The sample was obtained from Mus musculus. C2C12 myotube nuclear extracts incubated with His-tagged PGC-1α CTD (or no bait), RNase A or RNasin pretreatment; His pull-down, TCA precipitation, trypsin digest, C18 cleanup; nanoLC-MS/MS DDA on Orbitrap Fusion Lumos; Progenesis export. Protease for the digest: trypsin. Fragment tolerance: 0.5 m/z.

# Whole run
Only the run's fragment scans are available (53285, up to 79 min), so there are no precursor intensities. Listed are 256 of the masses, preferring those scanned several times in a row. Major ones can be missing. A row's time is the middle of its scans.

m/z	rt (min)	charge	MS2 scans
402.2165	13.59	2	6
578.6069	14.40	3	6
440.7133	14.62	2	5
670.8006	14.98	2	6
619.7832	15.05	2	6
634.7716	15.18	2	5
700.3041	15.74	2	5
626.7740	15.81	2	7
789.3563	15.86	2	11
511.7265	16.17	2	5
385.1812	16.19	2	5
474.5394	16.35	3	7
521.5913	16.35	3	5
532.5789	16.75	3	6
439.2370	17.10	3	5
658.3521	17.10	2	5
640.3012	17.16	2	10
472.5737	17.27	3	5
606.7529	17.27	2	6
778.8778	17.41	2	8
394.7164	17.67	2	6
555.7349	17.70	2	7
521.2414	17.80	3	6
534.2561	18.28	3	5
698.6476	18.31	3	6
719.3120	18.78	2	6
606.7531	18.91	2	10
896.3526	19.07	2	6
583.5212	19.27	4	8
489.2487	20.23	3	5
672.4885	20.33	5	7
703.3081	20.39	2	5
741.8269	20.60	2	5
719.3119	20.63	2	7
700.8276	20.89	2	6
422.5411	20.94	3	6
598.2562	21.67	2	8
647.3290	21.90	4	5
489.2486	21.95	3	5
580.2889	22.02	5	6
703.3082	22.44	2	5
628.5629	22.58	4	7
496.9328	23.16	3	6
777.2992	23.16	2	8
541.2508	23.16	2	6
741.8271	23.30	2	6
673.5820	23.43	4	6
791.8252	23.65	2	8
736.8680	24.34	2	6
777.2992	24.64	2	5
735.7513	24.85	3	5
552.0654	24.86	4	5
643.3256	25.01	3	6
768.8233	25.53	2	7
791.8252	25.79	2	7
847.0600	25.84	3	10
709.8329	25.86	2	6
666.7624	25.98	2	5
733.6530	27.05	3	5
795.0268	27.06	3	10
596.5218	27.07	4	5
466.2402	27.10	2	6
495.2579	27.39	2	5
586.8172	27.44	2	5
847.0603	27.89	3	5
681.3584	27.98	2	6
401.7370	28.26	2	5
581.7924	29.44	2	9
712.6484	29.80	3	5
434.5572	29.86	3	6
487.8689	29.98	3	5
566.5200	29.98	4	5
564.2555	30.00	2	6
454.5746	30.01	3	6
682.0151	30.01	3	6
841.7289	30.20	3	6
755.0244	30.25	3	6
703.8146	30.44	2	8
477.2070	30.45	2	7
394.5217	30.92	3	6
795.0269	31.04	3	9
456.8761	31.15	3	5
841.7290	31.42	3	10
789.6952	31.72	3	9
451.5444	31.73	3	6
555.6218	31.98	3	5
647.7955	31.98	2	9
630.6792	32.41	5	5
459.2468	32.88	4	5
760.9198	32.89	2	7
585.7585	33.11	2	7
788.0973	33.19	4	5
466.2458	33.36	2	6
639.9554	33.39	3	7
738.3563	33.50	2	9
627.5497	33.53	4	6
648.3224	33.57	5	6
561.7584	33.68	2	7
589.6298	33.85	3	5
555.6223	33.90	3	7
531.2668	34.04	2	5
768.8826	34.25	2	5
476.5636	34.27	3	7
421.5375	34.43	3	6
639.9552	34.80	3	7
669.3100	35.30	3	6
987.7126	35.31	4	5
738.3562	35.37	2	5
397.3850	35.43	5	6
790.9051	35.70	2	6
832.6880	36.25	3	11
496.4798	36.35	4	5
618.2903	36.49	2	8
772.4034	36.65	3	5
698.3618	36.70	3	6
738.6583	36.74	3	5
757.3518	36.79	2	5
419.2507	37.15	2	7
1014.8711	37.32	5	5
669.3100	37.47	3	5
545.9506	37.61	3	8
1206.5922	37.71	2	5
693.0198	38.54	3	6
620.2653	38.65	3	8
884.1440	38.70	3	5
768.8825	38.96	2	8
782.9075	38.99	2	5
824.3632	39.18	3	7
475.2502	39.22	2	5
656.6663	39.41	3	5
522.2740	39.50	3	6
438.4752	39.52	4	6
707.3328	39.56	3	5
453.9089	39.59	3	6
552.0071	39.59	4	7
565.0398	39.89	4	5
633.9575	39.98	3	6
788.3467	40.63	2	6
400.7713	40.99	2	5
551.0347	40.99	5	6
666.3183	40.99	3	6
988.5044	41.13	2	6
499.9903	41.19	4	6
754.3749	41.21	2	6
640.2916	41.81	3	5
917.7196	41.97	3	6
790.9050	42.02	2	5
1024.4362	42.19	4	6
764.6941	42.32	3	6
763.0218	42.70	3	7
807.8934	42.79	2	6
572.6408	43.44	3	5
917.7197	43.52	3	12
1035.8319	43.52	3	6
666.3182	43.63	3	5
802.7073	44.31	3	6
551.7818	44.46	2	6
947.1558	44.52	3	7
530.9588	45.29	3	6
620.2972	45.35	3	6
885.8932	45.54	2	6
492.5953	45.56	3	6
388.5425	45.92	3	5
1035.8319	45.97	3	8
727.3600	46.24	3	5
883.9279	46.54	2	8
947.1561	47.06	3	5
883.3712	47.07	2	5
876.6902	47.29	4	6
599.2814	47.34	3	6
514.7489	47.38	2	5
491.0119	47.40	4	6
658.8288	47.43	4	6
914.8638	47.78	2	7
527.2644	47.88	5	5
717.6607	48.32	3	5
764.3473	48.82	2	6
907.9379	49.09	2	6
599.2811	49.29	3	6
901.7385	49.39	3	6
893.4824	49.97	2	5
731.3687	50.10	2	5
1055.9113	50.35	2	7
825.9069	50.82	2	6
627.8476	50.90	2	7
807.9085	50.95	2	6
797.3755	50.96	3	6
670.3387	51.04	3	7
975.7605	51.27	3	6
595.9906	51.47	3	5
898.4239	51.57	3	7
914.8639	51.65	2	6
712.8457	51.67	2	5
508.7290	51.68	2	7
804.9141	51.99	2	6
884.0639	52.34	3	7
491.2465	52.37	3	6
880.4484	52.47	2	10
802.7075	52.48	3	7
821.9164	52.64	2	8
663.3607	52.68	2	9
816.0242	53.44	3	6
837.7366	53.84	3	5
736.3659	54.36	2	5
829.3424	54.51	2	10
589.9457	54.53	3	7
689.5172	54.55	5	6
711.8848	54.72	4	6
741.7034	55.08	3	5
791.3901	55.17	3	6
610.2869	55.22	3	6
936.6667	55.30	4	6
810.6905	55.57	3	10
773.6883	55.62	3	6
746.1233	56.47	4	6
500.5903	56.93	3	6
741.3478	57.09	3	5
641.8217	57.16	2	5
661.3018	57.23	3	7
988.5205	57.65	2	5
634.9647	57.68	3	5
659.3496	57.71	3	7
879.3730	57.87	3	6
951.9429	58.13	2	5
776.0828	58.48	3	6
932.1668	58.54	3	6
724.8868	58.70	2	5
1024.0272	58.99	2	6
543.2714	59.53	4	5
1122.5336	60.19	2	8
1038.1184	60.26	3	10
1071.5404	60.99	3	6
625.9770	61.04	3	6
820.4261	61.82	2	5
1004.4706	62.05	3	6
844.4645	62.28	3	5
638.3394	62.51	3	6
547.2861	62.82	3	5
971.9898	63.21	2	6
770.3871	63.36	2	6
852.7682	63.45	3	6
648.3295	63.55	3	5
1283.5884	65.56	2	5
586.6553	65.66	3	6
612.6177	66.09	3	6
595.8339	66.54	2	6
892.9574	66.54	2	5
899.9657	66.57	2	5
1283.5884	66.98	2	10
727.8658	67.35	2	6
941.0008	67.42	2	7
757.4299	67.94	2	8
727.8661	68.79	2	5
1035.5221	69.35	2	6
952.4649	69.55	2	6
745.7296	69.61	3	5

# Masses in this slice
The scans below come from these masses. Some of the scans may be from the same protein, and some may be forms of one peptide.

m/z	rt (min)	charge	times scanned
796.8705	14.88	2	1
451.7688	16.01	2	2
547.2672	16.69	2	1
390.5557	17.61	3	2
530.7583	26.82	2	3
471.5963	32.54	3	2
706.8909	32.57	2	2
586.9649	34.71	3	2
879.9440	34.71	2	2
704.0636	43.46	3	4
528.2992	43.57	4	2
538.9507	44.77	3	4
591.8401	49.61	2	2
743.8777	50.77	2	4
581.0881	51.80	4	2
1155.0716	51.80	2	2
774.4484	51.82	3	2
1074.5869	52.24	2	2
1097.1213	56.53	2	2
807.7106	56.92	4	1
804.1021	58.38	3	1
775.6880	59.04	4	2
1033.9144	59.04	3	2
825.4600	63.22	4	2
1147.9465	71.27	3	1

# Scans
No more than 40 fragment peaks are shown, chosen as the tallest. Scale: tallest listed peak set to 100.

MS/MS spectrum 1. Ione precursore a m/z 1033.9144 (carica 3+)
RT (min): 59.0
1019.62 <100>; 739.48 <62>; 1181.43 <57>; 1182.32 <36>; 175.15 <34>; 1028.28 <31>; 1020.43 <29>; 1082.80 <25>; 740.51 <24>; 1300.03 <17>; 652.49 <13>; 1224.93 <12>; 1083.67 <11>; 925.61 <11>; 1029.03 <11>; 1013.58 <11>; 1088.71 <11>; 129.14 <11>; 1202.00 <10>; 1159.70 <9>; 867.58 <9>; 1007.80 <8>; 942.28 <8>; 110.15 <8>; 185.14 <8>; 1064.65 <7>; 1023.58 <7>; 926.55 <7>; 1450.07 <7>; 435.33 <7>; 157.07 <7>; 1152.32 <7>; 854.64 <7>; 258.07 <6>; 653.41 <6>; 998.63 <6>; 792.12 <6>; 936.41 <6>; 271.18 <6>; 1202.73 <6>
Proposed peptide: TTGGPAPVVRPAIAGVATTTSLRADSPPAVIR
Confidence in the match: 90%
Other contenders: none close
Fragment matches: y1 (175.15) | y6 (652.49) | y7 (739.48) | y8 (854.64) | y9 (925.61) | y19^2 (942.28) | y20^2 (998.63) | y22^2 (1082.80) | b10 (936.41) | b25^2 (1181.43) | b26^2 (1224.93) | y1-18 (157.07) | y2-17 (271.18) | y10-17 (1064.65) | b2-18 (185.14) | p-18^3 (1028.28) | y7 13C (740.51) | y9 13C (926.55)

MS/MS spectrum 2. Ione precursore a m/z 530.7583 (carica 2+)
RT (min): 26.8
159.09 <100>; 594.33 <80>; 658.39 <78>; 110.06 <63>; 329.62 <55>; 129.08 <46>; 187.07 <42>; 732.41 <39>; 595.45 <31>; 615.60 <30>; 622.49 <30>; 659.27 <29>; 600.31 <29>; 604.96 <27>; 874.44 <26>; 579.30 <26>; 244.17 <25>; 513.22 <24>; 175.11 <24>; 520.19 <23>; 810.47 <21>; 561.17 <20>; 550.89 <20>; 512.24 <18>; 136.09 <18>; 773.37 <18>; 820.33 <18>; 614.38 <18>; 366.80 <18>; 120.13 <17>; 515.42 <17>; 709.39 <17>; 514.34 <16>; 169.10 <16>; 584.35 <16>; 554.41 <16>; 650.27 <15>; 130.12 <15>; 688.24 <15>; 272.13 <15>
Proposed peptide: SVTDPAM(ox)APR
Confidence in the match: 99%
Other contenders: none close
Fragment matches: y1 (175.11) | y2 (272.13) | y5 (561.17) | y6 (658.39) | y6^2 (329.62) | y7 (773.37) | y8 (874.44) | b2 (187.07) | b2-18 (169.10) | a2 (159.09) | y6 13C (659.27)

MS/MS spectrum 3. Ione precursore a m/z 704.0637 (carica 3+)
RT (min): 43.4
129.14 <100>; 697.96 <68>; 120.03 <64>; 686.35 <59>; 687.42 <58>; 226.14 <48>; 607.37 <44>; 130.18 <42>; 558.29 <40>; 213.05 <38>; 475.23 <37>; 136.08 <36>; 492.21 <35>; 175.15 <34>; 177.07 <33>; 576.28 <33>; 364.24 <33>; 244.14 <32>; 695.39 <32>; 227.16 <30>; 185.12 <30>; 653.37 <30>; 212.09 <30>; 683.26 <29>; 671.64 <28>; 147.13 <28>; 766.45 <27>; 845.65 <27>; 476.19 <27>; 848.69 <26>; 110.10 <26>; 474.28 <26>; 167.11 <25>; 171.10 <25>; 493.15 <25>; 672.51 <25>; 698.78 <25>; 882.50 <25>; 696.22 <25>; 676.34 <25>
Proposed peptide: ETLATSIPKVTSPSPQKTPK
Confidence in the match: 90%
Other contenders: none close
Fragment matches: y1 (147.13) | y2 (244.14) | y8 (882.50) | y16^2 (848.69) | y1-18 (129.14) | y2-18 (226.14) | b2-18 (213.05)

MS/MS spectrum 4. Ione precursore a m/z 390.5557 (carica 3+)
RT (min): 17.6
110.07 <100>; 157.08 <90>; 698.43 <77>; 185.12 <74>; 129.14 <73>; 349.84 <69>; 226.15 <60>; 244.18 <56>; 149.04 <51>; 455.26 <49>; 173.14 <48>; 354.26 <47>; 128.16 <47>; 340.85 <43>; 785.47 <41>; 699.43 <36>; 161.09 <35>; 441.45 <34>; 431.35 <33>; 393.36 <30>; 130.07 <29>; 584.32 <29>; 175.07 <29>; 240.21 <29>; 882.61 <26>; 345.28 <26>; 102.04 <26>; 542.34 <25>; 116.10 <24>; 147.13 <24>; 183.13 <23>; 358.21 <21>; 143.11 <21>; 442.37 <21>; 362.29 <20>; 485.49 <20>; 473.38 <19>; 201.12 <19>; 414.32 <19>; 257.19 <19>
Against scan 3, the neutral mass is about 940.52 Da lighter. The peaks in common include that scan's y1, y2 and y8.
Proposed peptide: VTSPSPQKTPK
Confidence in the match: 99%
Other contenders: none close
Fragment matches: y1 (147.13) | y2 (244.18) | y3 (345.28) | y4 (473.38) | y6 (698.43) | y6^2 (349.84) | y7 (785.47) | y7^2 (393.36) | y8 (882.61) | y9^2 (485.49) | b2 (201.12) | y1-18 (129.14) | y2-18 (226.15) | y5-17 (584.32) | b2-18 (183.13) | a2 (173.14) | y6 13C (699.43)

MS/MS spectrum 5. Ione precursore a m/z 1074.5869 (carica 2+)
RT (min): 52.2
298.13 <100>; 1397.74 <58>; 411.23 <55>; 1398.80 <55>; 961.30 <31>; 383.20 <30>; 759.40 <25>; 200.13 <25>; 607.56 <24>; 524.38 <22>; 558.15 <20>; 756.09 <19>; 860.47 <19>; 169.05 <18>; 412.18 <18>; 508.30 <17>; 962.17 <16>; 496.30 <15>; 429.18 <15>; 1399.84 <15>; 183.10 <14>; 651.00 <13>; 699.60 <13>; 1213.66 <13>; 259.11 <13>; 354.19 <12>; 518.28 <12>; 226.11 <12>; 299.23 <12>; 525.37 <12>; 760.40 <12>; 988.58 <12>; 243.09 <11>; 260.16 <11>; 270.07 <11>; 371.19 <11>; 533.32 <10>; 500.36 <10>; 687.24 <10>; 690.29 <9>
Proposed peptide: QVPAEILPSPQKTPEVTASR
Confidence in the match: 99%
Other contenders: none close
Fragment matches: y5 (533.32) | y7 (759.40) | y8 (860.47) | y9 (988.58) | y11 (1213.66) | y11^2 (607.56) | y12^2 (651.00) | y13 (1397.74) | y13^2 (699.60) | y14^2 (756.09) | y18^2 (961.30) | b5-17 (508.30) | a2 (200.13) | y7 13C (760.40) | y13 13C (1398.80)

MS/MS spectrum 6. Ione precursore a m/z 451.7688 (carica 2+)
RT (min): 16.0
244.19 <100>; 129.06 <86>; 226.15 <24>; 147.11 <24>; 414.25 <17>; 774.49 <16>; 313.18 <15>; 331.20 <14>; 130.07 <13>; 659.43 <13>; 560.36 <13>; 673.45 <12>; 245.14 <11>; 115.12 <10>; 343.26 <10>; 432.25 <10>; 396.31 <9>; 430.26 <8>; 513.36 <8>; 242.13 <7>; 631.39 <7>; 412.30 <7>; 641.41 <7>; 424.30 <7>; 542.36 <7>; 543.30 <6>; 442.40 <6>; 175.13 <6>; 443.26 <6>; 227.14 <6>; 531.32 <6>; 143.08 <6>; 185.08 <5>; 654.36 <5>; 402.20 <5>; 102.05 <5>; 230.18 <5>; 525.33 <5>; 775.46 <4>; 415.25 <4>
Proposed peptide: KTSATAVPK
Confidence in the match: 99%
Other contenders: none close
Fragment matches: y1 (147.11) | y2 (244.19) | y3 (343.26) | y4 (414.25) | y7 (673.45) | y8 (774.49) | b2 (230.18) | b6 (560.36) | b7 (659.43) | y1-18 (129.06) | y2-18 (226.15) | y4-18 (396.31) | b6-18 (542.36) | b7-18 (641.41) | a7 (631.39) | y4 13C (415.25) | y8 13C (775.46)

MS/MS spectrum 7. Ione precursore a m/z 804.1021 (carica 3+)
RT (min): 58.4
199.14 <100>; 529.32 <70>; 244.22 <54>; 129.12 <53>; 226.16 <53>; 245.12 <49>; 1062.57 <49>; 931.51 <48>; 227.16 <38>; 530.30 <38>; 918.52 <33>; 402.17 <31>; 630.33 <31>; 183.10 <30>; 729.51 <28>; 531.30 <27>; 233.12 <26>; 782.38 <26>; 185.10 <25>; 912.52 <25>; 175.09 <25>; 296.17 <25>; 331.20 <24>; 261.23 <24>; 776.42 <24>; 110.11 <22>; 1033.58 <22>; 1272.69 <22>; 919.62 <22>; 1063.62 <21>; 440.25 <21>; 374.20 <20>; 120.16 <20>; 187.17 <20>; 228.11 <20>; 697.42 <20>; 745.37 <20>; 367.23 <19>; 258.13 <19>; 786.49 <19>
Proposed peptide: LISAVQSPKVDPIMSDVTPTSPK
Confidence in the match: 90%
Other contenders: none close
Fragment matches: y2 (244.22) | y3 (331.20) | y5 (529.32) | y6 (630.33) | y7 (729.51) | y9 (931.51) | y10 (1062.57) | y12 (1272.69) | y1-18 (129.12) | y2-18 (226.16) | b3-18 (296.17) | b4-18 (367.23) | a2 (199.14) | y10 13C (1063.62)

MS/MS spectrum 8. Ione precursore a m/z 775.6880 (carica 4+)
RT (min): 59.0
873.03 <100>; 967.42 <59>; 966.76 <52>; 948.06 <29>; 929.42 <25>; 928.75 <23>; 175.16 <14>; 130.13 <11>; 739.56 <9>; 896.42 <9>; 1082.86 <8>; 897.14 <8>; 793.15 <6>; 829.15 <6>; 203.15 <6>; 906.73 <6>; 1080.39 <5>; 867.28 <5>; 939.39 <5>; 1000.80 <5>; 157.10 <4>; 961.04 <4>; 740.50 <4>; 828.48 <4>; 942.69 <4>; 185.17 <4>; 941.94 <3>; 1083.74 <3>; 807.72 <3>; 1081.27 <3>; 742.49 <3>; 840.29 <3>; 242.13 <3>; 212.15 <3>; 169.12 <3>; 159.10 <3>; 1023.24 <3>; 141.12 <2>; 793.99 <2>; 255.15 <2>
The same neutral mass as scan 1, at another charge and at about the same time. Recurring here: that scan's y1, y7 and y22^2.
Proposed peptide: TTGGPAPVVRPAIAGVATTTSLRADSPPAVIR
Confidence in the match: 90%
Other contenders: none close
Fragment matches: y1 (175.16) | y7 (739.56) | y14^2 (742.49) | y15^2 (793.15) | y16^2 (828.48) | y18^2 (906.73) | y22^2 (1082.86) | y27^3 (896.42) | y28^3 (928.75) | y30^3 (966.76) | b2 (203.15) | y1-18 (157.10) | b2-18 (185.17) | b3-18 (242.13) | y7 13C (740.50)

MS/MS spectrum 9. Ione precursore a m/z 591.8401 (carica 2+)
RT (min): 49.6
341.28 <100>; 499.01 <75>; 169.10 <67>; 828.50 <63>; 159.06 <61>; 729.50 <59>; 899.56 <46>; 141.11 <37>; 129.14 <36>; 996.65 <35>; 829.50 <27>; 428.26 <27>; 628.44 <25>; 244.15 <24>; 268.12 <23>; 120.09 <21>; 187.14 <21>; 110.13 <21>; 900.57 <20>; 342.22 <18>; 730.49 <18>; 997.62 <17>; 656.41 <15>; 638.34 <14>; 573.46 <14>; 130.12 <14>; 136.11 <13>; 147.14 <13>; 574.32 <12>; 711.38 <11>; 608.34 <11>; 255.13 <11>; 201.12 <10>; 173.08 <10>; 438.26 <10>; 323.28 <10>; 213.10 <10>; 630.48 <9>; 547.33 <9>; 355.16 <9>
Proposed peptide: SVPAVTSLSPPK
Confidence in the match: 99%
Other contenders: none close
Fragment matches: y1 (147.14) | y2 (244.15) | y3 (341.28) | y4 (428.26) | y6 (628.44) | y7 (729.50) | y8 (828.50) | y9 (899.56) | y10 (996.65) | y10^2 (499.01) | b2 (187.14) | b4 (355.16) | y1-18 (129.14) | y3-18 (323.28) | b2-18 (169.10) | a2 (159.06) | y7 13C (730.49) | y8 13C (829.50) | y9 13C (900.57) | y10 13C (997.62)

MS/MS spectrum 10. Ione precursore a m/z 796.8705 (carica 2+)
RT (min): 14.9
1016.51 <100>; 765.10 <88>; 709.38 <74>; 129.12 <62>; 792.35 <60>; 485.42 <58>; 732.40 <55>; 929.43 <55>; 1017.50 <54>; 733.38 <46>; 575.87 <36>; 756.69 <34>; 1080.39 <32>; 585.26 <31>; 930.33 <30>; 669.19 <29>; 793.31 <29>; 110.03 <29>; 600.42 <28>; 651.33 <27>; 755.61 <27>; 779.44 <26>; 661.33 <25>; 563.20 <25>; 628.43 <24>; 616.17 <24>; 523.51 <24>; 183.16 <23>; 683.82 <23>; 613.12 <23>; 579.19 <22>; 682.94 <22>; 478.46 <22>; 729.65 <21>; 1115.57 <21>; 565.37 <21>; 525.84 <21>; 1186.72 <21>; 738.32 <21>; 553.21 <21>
Proposed peptide: KVDAVSHM(ox)ESSGSSR
Confidence in the match: 90%
Other contenders: none close
Fragment matches: y7 (709.38) | y10 (1080.39) | b6 (600.42) | y6-17 (563.20) | a5 (485.42) | H immonium (110.03)

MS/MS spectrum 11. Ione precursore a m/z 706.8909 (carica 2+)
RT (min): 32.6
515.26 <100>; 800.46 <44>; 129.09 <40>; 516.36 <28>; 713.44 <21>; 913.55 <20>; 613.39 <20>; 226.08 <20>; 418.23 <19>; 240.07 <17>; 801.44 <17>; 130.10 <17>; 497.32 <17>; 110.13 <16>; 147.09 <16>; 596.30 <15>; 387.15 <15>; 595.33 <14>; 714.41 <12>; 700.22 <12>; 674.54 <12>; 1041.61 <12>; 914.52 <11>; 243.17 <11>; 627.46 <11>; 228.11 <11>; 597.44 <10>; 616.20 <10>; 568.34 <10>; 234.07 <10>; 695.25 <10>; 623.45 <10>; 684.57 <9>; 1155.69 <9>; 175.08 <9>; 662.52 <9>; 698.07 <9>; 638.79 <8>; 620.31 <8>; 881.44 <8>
Proposed peptide: GSLNKLSPTPPSSK
Confidence in the match: 99%
Other contenders: none close
Fragment matches: y1 (147.09) | y2 (234.07) | y4 (418.23) | y5 (515.26) | y6 (616.20) | y7 (713.44) | y8 (800.46) | y9 (913.55) | y10 (1041.61) | y11 (1155.69) | b6 (613.39) | y1-18 (129.09) | y5-18 (497.32) | b3-18 (240.07) | b6-18 (595.33) | b6-17 (596.30) | b9-17 (881.44) | p-18^2 (698.07) | y5 13C (516.36) | y7 13C (714.41) | y8 13C (801.44) | y9 13C (914.52)

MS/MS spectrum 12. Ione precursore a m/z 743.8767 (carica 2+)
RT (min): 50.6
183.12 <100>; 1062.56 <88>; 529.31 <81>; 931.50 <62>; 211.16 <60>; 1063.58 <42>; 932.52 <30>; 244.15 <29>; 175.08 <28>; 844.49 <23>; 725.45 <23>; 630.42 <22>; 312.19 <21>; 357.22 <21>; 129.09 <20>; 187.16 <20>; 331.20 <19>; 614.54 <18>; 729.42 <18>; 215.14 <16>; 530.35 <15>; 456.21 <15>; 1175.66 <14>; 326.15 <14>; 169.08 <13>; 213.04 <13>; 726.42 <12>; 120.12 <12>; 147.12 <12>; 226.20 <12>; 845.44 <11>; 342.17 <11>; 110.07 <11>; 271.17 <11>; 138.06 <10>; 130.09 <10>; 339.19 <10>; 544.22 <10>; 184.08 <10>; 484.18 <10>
Relative to scan 7, the neutral mass is about 923.55 Da lighter. The peaks in common include scan 7's y2, y3, y5, y6, y7, y9 and y10.
Proposed peptide: VDPIMSDVTPTSPK
Confidence in the match: 99%
Other contenders: none close
Fragment matches: y1 (147.12) | y2 (244.15) | y3 (331.20) | y5 (529.31) | y6 (630.42) | y7 (729.42) | y8 (844.49) | y9 (931.50) | y10 (1062.56) | y11 (1175.66) | b2 (215.14) | b3 (312.19) | y1-18 (129.09) | y2-18 (226.20) | a2 (187.16) | y5 13C (530.35) | y8 13C (845.44) | y9 13C (932.52) | y10 13C (1063.58)

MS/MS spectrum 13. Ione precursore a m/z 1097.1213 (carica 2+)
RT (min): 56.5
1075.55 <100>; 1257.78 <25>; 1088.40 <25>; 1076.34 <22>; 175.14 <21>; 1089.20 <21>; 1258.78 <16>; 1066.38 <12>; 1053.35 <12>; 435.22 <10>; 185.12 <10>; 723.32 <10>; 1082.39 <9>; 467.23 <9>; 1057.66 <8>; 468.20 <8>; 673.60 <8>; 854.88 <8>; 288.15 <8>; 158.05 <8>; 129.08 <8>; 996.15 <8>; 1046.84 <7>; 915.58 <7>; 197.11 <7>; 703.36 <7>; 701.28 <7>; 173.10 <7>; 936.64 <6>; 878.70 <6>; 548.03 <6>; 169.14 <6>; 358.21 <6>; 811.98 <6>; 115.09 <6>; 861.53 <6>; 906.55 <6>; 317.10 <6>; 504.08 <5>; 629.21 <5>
Proposed peptide: TTGGPAPVVRPAIAGVATTTSLR
Confidence in the match: 90%
Other contenders: none close
Fragment matches: y2 (288.15) | y13 (1257.78) | y13^2 (629.21) | y17^2 (854.88) | y21^2 (996.15) | y22^2 (1046.84) | b4 (317.10) | b10 (936.64) | b15^2 (673.60) | b16^2 (723.32) | y1-17 (158.05) | y3-17 (358.21) | b2-18 (185.12) | b6-18 (467.23) | y1 or a2 (175.14) | p-18^2 (1088.40) | y13 13C (1258.78)

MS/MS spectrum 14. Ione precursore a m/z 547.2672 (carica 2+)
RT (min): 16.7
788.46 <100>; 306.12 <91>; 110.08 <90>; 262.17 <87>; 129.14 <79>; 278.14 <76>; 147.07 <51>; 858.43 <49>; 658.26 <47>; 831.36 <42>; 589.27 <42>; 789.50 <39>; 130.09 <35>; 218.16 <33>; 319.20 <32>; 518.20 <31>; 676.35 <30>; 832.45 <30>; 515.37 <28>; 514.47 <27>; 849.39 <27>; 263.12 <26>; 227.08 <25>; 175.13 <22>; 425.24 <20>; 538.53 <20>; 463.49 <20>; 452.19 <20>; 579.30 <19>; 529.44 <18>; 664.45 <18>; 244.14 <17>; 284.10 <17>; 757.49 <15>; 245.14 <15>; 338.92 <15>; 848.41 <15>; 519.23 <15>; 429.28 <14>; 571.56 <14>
Proposed peptide: (pyro)-QGHPDASVTAK
Confidence in the match: 99%
Other contenders: none close
Fragment matches: y1 (147.07) | y2 (218.16) | y3 (319.20) | y8 (788.46) | y9^2 (463.49) | b3 (306.12) | b5 (518.20) | b6 (589.27) | b7 (676.35) | y1-18 (129.14) | y5-18^2 (244.14) | b7-18 (658.26) | a3 (278.14) | a9 (848.41) | p-18^2 (538.53) | H immonium (110.08) | y8 13C (789.50)

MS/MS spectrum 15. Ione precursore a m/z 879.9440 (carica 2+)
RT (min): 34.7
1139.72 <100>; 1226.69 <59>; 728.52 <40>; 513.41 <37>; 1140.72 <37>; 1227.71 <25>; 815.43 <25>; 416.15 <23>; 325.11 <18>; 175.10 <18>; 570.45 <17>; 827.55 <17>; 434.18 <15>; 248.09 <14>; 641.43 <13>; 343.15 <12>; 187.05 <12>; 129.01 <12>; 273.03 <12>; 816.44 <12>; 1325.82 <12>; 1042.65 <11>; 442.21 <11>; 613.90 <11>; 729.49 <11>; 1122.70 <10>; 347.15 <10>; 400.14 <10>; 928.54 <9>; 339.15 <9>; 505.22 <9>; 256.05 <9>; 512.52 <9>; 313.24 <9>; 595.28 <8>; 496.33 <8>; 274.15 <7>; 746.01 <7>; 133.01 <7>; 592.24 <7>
Proposed peptide: ADSC(cam)VSPNTVSQPLKR
Confidence in the match: 99%
Other contenders: none close
Fragment matches: y1 (175.10) | y4 (513.41) | y5 (641.43) | y6 (728.52) | y7 (827.55) | y8 (928.54) | y9 (1042.65) | y10 (1139.72) | y10^2 (570.45) | y11 (1226.69) | y11^2 (613.90) | y12 (1325.82) | b2 (187.05) | b3 (274.15) | b4 (434.18) | y4-17 (496.33) | y10-17 (1122.70) | b3-18 (256.05) | b4-18 (416.15) | a5 (505.22) | a6 (592.24) | y6 13C (729.49) | y10 13C (1140.72) | y11 13C (1227.71)

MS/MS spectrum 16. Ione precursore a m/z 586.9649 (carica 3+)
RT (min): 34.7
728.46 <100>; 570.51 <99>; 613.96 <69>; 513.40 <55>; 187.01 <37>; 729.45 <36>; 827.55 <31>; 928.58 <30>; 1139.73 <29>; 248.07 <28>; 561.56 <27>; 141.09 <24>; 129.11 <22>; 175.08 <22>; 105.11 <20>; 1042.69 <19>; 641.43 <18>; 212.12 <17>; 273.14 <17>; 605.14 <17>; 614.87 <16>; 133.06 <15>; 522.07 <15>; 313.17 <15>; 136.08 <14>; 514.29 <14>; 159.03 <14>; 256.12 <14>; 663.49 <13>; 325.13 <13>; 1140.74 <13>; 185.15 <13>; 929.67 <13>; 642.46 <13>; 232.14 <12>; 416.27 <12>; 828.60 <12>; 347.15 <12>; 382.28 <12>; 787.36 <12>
The same neutral mass as scan 15, in a different charge state and at about the same time. Shared peaks include scan 15's y5, y6, y7, y8, y9, y10, y10^2 and y11^2.
Proposed peptide: ADSC(cam)VSPNTVSQPLKR
Confidence in the match: 99%
Other contenders: none close
Fragment matches: y1 (175.08) | y4 (513.40) | y5 (641.43) | y6 (728.46) | y7 (827.55) | y8 (928.58) | y9 (1042.69) | y9^2 (522.07) | y10 (1139.73) | y10^2 (570.51) | y11^2 (613.96) | y14^2 (787.36) | b2 (187.01) | y10-18^2 (561.56) | b3-18 (256.12) | a2 (159.03) | y3 or b8^2 (416.27) | y12^2 or b13-18^2 (663.49) | y4 13C (514.29) | y6 13C (729.45) | y7 13C (828.60) | y8 13C (929.67) | y10 13C (1140.74)

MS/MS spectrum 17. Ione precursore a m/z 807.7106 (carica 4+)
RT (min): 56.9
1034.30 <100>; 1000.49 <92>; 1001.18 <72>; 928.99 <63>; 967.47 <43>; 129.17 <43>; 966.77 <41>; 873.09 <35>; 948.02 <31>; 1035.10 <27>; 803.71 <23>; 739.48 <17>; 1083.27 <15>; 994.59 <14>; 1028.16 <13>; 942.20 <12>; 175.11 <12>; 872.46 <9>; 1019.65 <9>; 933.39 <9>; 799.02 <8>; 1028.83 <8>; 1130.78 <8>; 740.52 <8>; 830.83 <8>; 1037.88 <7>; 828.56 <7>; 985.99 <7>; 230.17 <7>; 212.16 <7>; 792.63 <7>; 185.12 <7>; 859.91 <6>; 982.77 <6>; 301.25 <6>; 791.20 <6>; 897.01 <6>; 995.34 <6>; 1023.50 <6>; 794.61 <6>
Against scan 8, the neutral mass is about 128.09 Da heavier. Recurring here: scan 8's y1, y7, y16^2, y28^3 and y30^3.
Proposed peptide: KTTGGPAPVVRPAIAGVATTTSLRADSPPAVIR
Confidence in the match: 90%
Other contenders: none close
Fragment matches: y1 (175.11) | y7 (739.48) | y16^2 (828.56) | y19^2 (942.20) | y21^2 (1034.30) | y28^3 (928.99) | y30^3 (966.77) | y31^3 (1000.49) | b2 (230.17) | b19^2 (873.09) | y32-18^3 (1028.16) | b2-18 (212.16) | y19-18^2 or y19-17^2 (933.39) | b30^3 or y29^3 (948.02) | y31-18^3 or y31-17^3 (994.59) | y7 13C (740.52)

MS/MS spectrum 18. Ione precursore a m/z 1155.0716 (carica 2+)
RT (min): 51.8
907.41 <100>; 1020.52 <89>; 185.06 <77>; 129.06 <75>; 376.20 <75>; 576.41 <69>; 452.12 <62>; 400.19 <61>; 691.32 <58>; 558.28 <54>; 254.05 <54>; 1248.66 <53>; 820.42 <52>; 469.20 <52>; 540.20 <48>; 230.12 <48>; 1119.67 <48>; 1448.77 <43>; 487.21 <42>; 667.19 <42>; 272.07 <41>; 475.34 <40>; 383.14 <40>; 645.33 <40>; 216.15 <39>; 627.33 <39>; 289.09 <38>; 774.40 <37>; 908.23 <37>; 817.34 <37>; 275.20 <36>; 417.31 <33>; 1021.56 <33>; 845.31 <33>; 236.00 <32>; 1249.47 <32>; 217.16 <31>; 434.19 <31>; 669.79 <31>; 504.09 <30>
Proposed peptide: ESPSSQSASSLEVLSEDTVTKK
Confidence in the match: 99%
Other contenders: none close
Fragment matches: y2 (275.20) | y3 (376.20) | y4 (475.34) | y5 (576.41) | y6 (691.32) | y7 (820.42) | y8 (907.41) | y9 (1020.52) | y10 (1119.67) | y11 (1248.66) | y13 (1448.77) | b8 (774.40) | y1-18 (129.06) | b4-18 (383.14) | y8 13C (908.23) | y9 13C (1021.56) | y11 13C (1249.47)

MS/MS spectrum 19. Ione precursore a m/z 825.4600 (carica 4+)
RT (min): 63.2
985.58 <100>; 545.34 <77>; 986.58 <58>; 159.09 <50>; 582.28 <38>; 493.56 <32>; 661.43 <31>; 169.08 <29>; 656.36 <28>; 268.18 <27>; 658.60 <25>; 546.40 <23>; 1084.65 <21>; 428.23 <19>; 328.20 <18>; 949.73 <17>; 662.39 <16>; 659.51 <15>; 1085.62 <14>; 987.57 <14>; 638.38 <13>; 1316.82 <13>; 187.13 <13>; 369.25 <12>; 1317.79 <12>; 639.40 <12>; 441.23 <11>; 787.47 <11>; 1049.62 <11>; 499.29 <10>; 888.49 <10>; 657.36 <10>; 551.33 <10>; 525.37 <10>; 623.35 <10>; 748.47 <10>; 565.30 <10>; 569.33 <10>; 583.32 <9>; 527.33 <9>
Proposed peptide: SVPAVTSLSPPKAPVAPSNEATIVPTEIPTSLK
Confidence in the match: 90%
Other contenders: none close
Fragment matches: y5 (545.34) | y7 (787.47) | y8 (888.49) | y9 (985.58) | y9^2 (493.56) | y10 (1084.65) | b2 (187.13) | b2-18 (169.08) | a2 (159.09) | y5-18 or a6 (527.33) | y5 13C (546.40) | y9 13C (986.58) | y10 13C (1085.62)

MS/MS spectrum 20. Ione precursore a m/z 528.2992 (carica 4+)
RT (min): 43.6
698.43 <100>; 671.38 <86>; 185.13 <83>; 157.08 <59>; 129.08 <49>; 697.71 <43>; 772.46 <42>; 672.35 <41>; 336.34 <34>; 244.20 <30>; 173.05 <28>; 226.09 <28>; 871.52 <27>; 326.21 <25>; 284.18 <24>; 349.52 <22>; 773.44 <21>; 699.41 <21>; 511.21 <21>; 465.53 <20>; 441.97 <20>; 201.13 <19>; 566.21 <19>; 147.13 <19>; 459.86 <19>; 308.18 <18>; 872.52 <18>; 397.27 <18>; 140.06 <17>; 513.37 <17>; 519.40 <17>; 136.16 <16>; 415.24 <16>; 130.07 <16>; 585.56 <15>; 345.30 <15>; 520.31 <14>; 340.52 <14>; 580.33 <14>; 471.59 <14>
Relative to scan 4, the neutral mass is about 940.52 Da heavier. Shared peaks include that scan's y1, y2, y3 and y6.
Proposed peptide: ETLATSIPKVTSPSPQKTPK
Confidence in the match: 99%
Other contenders: none close
Fragment matches: y1 (147.13) | y2 (244.20) | y3 (345.30) | y6 (698.43) | y8^2 (441.97) | y11^2 (585.56) | y16^3 (566.21) | b4 (415.24) | b9^2 (471.59) | y1-18 (129.08) | y2-18 (226.09) | b3-18 (326.21) | b4-18 (397.27) | y6 13C (699.41)

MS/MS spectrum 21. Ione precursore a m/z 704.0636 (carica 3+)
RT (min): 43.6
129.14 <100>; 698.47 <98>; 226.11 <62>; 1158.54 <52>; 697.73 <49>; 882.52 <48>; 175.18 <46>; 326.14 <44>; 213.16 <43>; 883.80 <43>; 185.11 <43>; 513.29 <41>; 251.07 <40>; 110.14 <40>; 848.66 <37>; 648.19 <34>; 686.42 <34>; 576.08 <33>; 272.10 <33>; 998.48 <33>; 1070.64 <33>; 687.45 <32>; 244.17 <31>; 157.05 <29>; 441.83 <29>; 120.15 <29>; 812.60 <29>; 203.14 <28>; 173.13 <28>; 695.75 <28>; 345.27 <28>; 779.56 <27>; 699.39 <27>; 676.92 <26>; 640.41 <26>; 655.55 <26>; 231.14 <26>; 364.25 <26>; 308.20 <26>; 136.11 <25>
Same precursor as scan 3 and at about the same time. The peaks in common include that scan's y2, y8 and y16^2.
Proposed peptide: ETLATSIPKVTSPSPQKTPK
Confidence in the match: 90%
Other contenders: none close
Fragment matches: y2 (244.17) | y3 (345.27) | y6 (698.47) | y8 (882.52) | y8^2 (441.83) | y10 (1070.64) | y16^2 (848.66) | b2 (231.14) | b17^2 (883.80) | y1-18 (129.14) | y2-18 (226.11) | y12-18^2 (640.41) | b2-18 (213.16) | b3-18 (326.14) | a2 (203.14) | y6 13C (699.39)

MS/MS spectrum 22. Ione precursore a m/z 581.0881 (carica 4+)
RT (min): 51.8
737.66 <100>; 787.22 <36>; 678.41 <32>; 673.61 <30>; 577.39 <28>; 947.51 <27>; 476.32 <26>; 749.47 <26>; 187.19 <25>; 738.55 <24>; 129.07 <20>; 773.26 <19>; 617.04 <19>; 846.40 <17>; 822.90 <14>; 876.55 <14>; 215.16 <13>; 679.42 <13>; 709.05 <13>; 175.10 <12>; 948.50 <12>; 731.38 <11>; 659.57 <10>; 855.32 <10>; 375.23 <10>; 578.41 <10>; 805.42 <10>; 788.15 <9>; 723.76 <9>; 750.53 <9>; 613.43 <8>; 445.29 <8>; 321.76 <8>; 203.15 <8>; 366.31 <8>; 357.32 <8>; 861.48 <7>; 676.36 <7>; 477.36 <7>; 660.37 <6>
Relative to scan 13, the neutral mass is about 128.10 Da heavier. Shared peaks include scan 13's y17^2. Moved by the same mass, divided by the ion's charge: that scan's b4 to 445.29 (b5 here), b15^2 to 737.66 (b16^2 here), b16^2 to 787.22 (b17^2 here).
Proposed peptide: KTTGGPAPVVRPAIAGVATTTSLR
Confidence in the match: 99%
Other contenders: none close
Fragment matches: y1 (175.10) | y3 (375.23) | y4 (476.32) | y5 (577.39) | y6 (678.41) | y7 (749.47) | y17^2 (855.32) | b5 (445.29) | b7 (613.43) | b13^2 (617.04) | b14^2 (673.61) | b15^2 (709.05) | b16^2 (737.66) | b17^2 (787.22) | b18^2 (822.90) | y3-18 (357.32) | y4 13C (477.36) | y5 13C (578.41) | y6 13C (679.42) | y7 13C (750.53)

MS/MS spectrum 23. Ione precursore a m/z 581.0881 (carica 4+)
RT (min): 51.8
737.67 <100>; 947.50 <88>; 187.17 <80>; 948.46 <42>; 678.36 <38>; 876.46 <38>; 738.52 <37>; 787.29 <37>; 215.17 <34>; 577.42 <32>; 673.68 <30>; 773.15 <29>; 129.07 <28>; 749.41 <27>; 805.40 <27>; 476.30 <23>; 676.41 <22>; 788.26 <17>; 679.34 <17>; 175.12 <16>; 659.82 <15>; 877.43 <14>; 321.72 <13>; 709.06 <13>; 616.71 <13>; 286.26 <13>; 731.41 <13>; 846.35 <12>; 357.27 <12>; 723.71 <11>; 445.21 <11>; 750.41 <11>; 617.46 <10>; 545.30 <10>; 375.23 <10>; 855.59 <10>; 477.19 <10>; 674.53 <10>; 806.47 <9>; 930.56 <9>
Same precursor as scan 22 and at about the same time. Recurring here: that scan's b16^2, b17^2, y1, y3, y4, y5, y6 and y7.
Proposed peptide: KTTGGPAPVVRPAIAGVATTTSLR
Confidence in the match: 99%
Other contenders: none close
Fragment matches: y1 (175.12) | y3 (375.23) | y4 (476.30) | y5 (577.42) | y6 (678.36) | y7 (749.41) | y11^2 (545.30) | b5 (445.21) | b14^2 (673.68) | b15^2 (709.06) | b16^2 (737.67) | b17^2 (787.29) | y3-18 (357.27) | y7-18 (731.41) | y4 13C (477.19) | y6 13C (679.34) | y7 13C (750.41)

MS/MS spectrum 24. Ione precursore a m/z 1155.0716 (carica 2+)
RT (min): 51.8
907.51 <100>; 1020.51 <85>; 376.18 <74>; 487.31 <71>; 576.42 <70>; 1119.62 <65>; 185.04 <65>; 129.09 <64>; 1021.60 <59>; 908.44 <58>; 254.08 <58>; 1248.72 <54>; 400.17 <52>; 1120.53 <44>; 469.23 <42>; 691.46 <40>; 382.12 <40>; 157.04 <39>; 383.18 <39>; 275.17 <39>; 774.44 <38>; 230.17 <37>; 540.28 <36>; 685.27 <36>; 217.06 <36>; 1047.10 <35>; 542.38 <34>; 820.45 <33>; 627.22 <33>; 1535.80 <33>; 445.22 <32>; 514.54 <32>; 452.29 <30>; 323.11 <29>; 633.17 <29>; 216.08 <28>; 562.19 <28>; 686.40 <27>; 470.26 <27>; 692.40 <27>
Same precursor as scan 18 and at about the same time. Shared peaks include that scan's y3, y5, y6, y7, y8, y9, y10 and y11.
Proposed peptide: ESPSSQSASSLEVLSEDTVTKK
Confidence in the match: 99%
Other contenders: none close
Fragment matches: y2 (275.17) | y3 (376.18) | y5 (576.42) | y6 (691.46) | y7 (820.45) | y8 (907.51) | y9 (1020.51) | y10 (1119.62) | y11 (1248.72) | y14 (1535.80) | y20^2 (1047.10) | b2 (217.06) | b8 (774.44) | y1-18 (129.09) | b7-18 (685.27) | y8 13C (908.44) | y9 13C (1021.60) | y10 13C (1120.53)

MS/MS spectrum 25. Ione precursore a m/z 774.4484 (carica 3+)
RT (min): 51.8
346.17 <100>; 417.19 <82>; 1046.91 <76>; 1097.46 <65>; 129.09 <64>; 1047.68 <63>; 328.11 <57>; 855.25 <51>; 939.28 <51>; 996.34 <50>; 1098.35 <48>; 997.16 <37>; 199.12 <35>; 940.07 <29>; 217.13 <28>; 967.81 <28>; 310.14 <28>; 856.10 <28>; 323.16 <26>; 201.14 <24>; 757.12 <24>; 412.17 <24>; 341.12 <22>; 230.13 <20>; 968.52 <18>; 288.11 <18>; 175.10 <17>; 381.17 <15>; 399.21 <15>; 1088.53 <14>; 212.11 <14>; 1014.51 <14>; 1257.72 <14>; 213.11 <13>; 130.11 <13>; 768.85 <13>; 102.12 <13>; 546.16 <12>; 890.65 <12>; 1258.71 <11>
Compared with scan 13, this peptide measures about 128.10 Da heavier. The peaks in common include scan 13's y2, y13, y17^2, y21^2 and y22^2.
Proposed peptide: KTTGGPAPVVRPAIAGVATTTSLR
Confidence in the match: 90%
Other contenders: none close
Fragment matches: y1 (175.10) | y2 (288.11) | y13 (1257.72) | y15^2 (757.12) | y17^2 (855.25) | y18^2 (890.65) | y19^2 (939.28) | y20^2 (967.81) | y21^2 (996.34) | y22^2 (1046.91) | y23^2 (1097.46) | b2 (230.13) | b2-18 (212.11) | p-18^3 (768.85) | y13 13C (1258.71)

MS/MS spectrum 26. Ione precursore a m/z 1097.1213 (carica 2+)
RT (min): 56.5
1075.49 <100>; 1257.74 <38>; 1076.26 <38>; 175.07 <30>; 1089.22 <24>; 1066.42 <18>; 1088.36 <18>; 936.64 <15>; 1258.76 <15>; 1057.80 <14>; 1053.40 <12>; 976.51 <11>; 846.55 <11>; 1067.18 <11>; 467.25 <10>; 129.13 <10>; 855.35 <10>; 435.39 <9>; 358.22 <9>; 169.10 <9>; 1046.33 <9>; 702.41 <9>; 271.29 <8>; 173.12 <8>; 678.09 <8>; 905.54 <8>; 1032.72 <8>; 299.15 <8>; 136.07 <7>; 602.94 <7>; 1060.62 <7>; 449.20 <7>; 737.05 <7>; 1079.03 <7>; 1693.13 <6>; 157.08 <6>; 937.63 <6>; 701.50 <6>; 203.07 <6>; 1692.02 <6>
The same precursor as scan 13 and at about the same time. Shared peaks include that scan's b10, y13 and y17^2.
Proposed peptide: TTGGPAPVVRPAIAGVATTTSLR
Confidence in the match: 90%
Other contenders: none close
Fragment matches: y6 (678.09) | y9 (905.54) | y10 (976.51) | y13 (1257.74) | y17^2 (855.35) | b2 (203.07) | b10 (936.64) | y1-18 (157.08) | y2-17 (271.29) | y3-17 (358.22) | y17-17 (1692.02) | b4-18 (299.15) | b6-18 (467.25) | y1 or a2 (175.07) | p-18^2 (1088.36) | b10 13C (937.63) | y13 13C (1258.76) | y17-17 13C (1693.13)

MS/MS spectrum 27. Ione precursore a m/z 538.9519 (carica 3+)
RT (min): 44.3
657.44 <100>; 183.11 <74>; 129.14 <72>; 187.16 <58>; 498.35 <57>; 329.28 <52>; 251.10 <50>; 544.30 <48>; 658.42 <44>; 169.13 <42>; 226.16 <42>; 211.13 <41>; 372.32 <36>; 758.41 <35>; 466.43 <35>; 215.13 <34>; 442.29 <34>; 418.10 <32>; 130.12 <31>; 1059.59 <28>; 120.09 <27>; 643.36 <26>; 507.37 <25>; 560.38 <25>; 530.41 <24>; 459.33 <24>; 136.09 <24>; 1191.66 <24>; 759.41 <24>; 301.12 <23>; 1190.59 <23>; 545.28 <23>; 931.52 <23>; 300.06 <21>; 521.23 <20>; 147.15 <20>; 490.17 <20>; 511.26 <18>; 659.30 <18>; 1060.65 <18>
Compared with scan 12, the neutral mass is about 128.10 Da heavier. Shared peaks include scan 12's b2 and y1. Moved by the same mass: that scan's y2 to 372.32 (y3 here), y3 to 459.33 (y4 here), y5 to 657.44 (y6 here), y9 to 1059.59 (y10 here), y10 to 1190.59 (y11 here).
Proposed peptide: VDPIMSDVTPTSPKK
Confidence in the match: 99%
Other contenders: none close
Fragment matches: y1 (147.15) | y3 (372.32) | y4 (459.33) | y5 (560.38) | y6 (657.44) | y6^2 (329.28) | y10 (1059.59) | y10^2 (530.41) | y11 (1190.59) | b2 (215.13) | b6 (643.36) | y1-18 (129.14) | y4-17 (442.29) | y10-18^2 (521.23) | a2 (187.16) | y6 13C (658.42) | y10 13C (1060.65)

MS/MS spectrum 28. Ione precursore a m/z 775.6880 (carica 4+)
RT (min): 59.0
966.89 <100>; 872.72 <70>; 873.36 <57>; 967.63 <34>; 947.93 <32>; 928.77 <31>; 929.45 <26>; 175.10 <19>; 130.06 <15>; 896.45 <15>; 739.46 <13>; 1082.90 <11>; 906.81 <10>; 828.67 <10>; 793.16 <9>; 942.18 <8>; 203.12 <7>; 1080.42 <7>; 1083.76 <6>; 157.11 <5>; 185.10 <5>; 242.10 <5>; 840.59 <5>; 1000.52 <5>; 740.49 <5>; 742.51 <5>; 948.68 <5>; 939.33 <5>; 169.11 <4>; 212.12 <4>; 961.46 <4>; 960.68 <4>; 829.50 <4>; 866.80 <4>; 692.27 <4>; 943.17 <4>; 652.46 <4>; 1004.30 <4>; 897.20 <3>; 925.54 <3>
The same precursor as scan 8 and at about the same time. Recurring here: scan 8's y14^2, y15^2, y16^2, y18^2, y22^2, y27^3, y28^3 and y30^3.
Proposed peptide: TTGGPAPVVRPAIAGVATTTSLRADSPPAVIR
Confidence in the match: 99%
Other contenders: none close
Fragment matches: y1 (175.10) | y6 (652.46) | y7 (739.46) | y9 (925.54) | y14^2 (742.51) | y15^2 (793.16) | y16^2 (828.67) | y18^2 (906.81) | y19^2 (942.18) | y22^2 (1082.90) | y26^3 (872.72) | y27^3 (896.45) | y28^3 (928.77) | y29^3 (947.93) | y30^3 (966.89) | b2 (203.12) | y1-18 (157.11) | b2-18 (185.10) | b3-18 (242.10) | y7 13C (740.49)

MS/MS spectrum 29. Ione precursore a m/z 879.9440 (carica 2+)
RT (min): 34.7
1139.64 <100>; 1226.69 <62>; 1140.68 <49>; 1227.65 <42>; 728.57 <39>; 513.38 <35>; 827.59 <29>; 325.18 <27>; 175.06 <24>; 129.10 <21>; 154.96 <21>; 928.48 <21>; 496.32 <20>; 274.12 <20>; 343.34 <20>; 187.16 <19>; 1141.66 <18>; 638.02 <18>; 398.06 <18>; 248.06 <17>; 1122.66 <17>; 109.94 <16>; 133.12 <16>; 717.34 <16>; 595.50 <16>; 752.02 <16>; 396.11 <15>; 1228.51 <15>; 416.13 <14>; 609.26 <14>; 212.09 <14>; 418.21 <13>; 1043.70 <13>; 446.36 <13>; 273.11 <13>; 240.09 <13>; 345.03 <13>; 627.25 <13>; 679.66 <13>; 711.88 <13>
The same precursor as scan 15 and at about the same time. The peaks in common include that scan's b3, y1, y4, y6, y7, y8, y10 and y11.
Proposed peptide: ADSC(cam)VSPNTVSQPLKR
Confidence in the match: 99%
Other contenders: none close
Fragment matches: y1 (175.06) | y4 (513.38) | y6 (728.57) | y7 (827.59) | y8 (928.48) | y10 (1139.64) | y11 (1226.69) | b2 (187.16) | b3 (274.12) | b7 (717.34) | y4-17 (496.32) | y10-17 (1122.66) | b4-18 (416.13) | y10 13C (1140.68) | y11 13C (1227.65)

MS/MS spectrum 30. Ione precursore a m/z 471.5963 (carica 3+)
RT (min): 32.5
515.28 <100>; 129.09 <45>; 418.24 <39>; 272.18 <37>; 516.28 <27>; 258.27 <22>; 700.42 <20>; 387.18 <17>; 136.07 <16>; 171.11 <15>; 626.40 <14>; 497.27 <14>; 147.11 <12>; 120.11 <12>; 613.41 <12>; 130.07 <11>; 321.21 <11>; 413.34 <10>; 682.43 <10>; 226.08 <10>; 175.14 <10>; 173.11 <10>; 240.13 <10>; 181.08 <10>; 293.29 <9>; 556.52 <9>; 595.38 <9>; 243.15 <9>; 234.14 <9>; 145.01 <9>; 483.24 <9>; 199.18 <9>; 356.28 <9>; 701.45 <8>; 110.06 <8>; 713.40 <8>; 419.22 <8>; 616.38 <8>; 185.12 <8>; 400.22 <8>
Same neutral mass as scan 11, at another charge and at about the same time. Recurring here: scan 11's b6, y1, y2, y4, y5, y6 and y7.
Proposed peptide: GSLNKLSPTPPSSK
Confidence in the match: 99%
Other contenders: none close
Fragment matches: y1 (147.11) | y2 (234.14) | y3 (321.21) | y4 (418.24) | y5 (515.28) | y6 (616.38) | y7 (713.40) | b2 (145.01) | b6 (613.41) | b7 (700.42) | y1-18 (129.09) | y4-18 (400.22) | y5-18 (497.27) | b3-18 (240.13) | b5-17 (483.24) | b6-18 (595.38) | b7-18 (682.43) | y5^2 or b3 (258.27) | y4 13C (419.22) | y5 13C (516.28) | b7 13C (701.45)

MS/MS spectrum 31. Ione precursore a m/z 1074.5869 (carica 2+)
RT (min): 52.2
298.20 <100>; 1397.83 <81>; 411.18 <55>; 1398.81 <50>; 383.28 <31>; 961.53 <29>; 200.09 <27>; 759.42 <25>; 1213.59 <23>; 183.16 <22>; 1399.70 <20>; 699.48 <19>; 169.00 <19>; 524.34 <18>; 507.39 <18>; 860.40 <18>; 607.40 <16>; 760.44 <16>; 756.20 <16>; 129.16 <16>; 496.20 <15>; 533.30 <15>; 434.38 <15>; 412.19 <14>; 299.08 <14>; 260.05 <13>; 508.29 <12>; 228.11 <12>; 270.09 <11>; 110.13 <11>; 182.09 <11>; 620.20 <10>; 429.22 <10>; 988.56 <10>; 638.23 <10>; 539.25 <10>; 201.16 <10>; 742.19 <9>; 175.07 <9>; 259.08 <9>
Same precursor as scan 5 and at about the same time. The peaks in common include that scan's y7, y8, y9, y11, y11^2, y13, y13^2 and y14^2.
Proposed peptide: QVPAEILPSPQKTPEVTASR
Confidence in the match: 99%
Other contenders: none close
Fragment matches: y1 (175.07) | y4 (434.38) | y5 (533.30) | y7 (759.42) | y8 (860.40) | y9 (988.56) | y11 (1213.59) | y11^2 (607.40) | y13 (1397.83) | y13^2 (699.48) | y14^2 (756.20) | b2 (228.11) | b6 (638.23) | b5-18 (507.39) | b6-18 (620.20) | a2 (200.09) | y7 13C (760.44) | y13 13C (1398.81)

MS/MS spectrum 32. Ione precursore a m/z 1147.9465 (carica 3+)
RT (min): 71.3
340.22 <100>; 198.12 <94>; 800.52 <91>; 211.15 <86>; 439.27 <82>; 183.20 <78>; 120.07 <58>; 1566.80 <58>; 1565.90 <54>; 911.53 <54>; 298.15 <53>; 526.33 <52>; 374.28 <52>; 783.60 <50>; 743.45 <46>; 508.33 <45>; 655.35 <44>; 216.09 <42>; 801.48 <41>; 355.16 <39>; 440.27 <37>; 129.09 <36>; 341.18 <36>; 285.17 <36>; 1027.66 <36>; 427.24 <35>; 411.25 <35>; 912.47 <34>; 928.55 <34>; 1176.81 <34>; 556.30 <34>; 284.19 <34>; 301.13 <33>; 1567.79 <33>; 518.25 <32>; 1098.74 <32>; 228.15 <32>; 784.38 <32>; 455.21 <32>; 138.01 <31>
Proposed peptide: GSALSGASSPLYPLEVSFLPEAGLAVQGPKGSLNK
Confidence in the match: 90%
Other contenders: none close
Fragment matches: y3 (374.28) | y5 (518.25) | y7 (743.45) | y8 (800.52) | y10 (1027.66) | y11 (1098.74) | y16 (1565.90) | y16^2 (783.60) | b3 (216.09) | y1-18 (129.09) | b3-18 (198.12) | b6-18 (455.21) | b7-18 (526.33) | y9 or b11 (928.55) | F immonium (120.07) | y8 13C (801.48) | y16 13C (1566.80)

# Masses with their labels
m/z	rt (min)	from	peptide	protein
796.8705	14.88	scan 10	KVDAVSHM(ox)ESSGSSR	Naca
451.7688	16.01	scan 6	KTSATAVPK	Naca
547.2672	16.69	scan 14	(pyro)-QGHPDASVTAK	Naca
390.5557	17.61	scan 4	VTSPSPQKTPK	Naca
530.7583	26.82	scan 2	SVTDPAM(ox)APR	Naca
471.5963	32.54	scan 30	GSLNKLSPTPPSSK	Naca
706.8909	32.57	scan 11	GSLNKLSPTPPSSK	Naca
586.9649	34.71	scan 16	ADSC(cam)VSPNTVSQPLKR	Naca
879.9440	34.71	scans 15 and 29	ADSC(cam)VSPNTVSQPLKR	Naca
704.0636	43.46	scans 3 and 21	ETLATSIPKVTSPSPQKTPK	Naca
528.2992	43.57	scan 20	ETLATSIPKVTSPSPQKTPK	Naca
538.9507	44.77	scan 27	VDPIMSDVTPTSPKK	Naca
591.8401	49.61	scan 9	SVPAVTSLSPPK	Naca
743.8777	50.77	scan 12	VDPIMSDVTPTSPK	Naca
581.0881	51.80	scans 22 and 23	KTTGGPAPVVRPAIAGVATTTSLR	Naca
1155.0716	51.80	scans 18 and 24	ESPSSQSASSLEVLSEDTVTKK	Naca
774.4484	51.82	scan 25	KTTGGPAPVVRPAIAGVATTTSLR	Naca
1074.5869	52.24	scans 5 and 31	QVPAEILPSPQKTPEVTASR	Naca
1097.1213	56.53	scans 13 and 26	TTGGPAPVVRPAIAGVATTTSLR	Naca
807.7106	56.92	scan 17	KTTGGPAPVVRPAIAGVATTTSLRADSPPAVIR	Naca
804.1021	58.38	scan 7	LISAVQSPKVDPIMSDVTPTSPK	Naca
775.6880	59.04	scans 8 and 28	TTGGPAPVVRPAIAGVATTTSLRADSPPAVIR	Naca
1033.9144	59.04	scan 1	TTGGPAPVVRPAIAGVATTTSLRADSPPAVIR	Naca
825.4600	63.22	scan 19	SVPAVTSLSPPKAPVAPSNEATIVPTEIPTSLK	Naca
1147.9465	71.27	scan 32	GSALSGASSPLYPLEVSFLPEAGLAVQGPKGSLNK	Naca

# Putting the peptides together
- Scans 1, 2, 3, 4, 5, 6, 7, 8, 9, 10, 11, 12, 13, 14, 15, 16, 17, 18, 19, 20, 21, 22, 23, 24, 25, 26, 27, 28, 29, 30, 31 and 32: 20 peptides of Nascent polypeptide-associated complex subunit alpha, muscle-specific form (Naca, P70670). These scans cover residues 518-597, 665-690, 710-753, 782-833, 843-875 and 885-904 of its 2187 residues.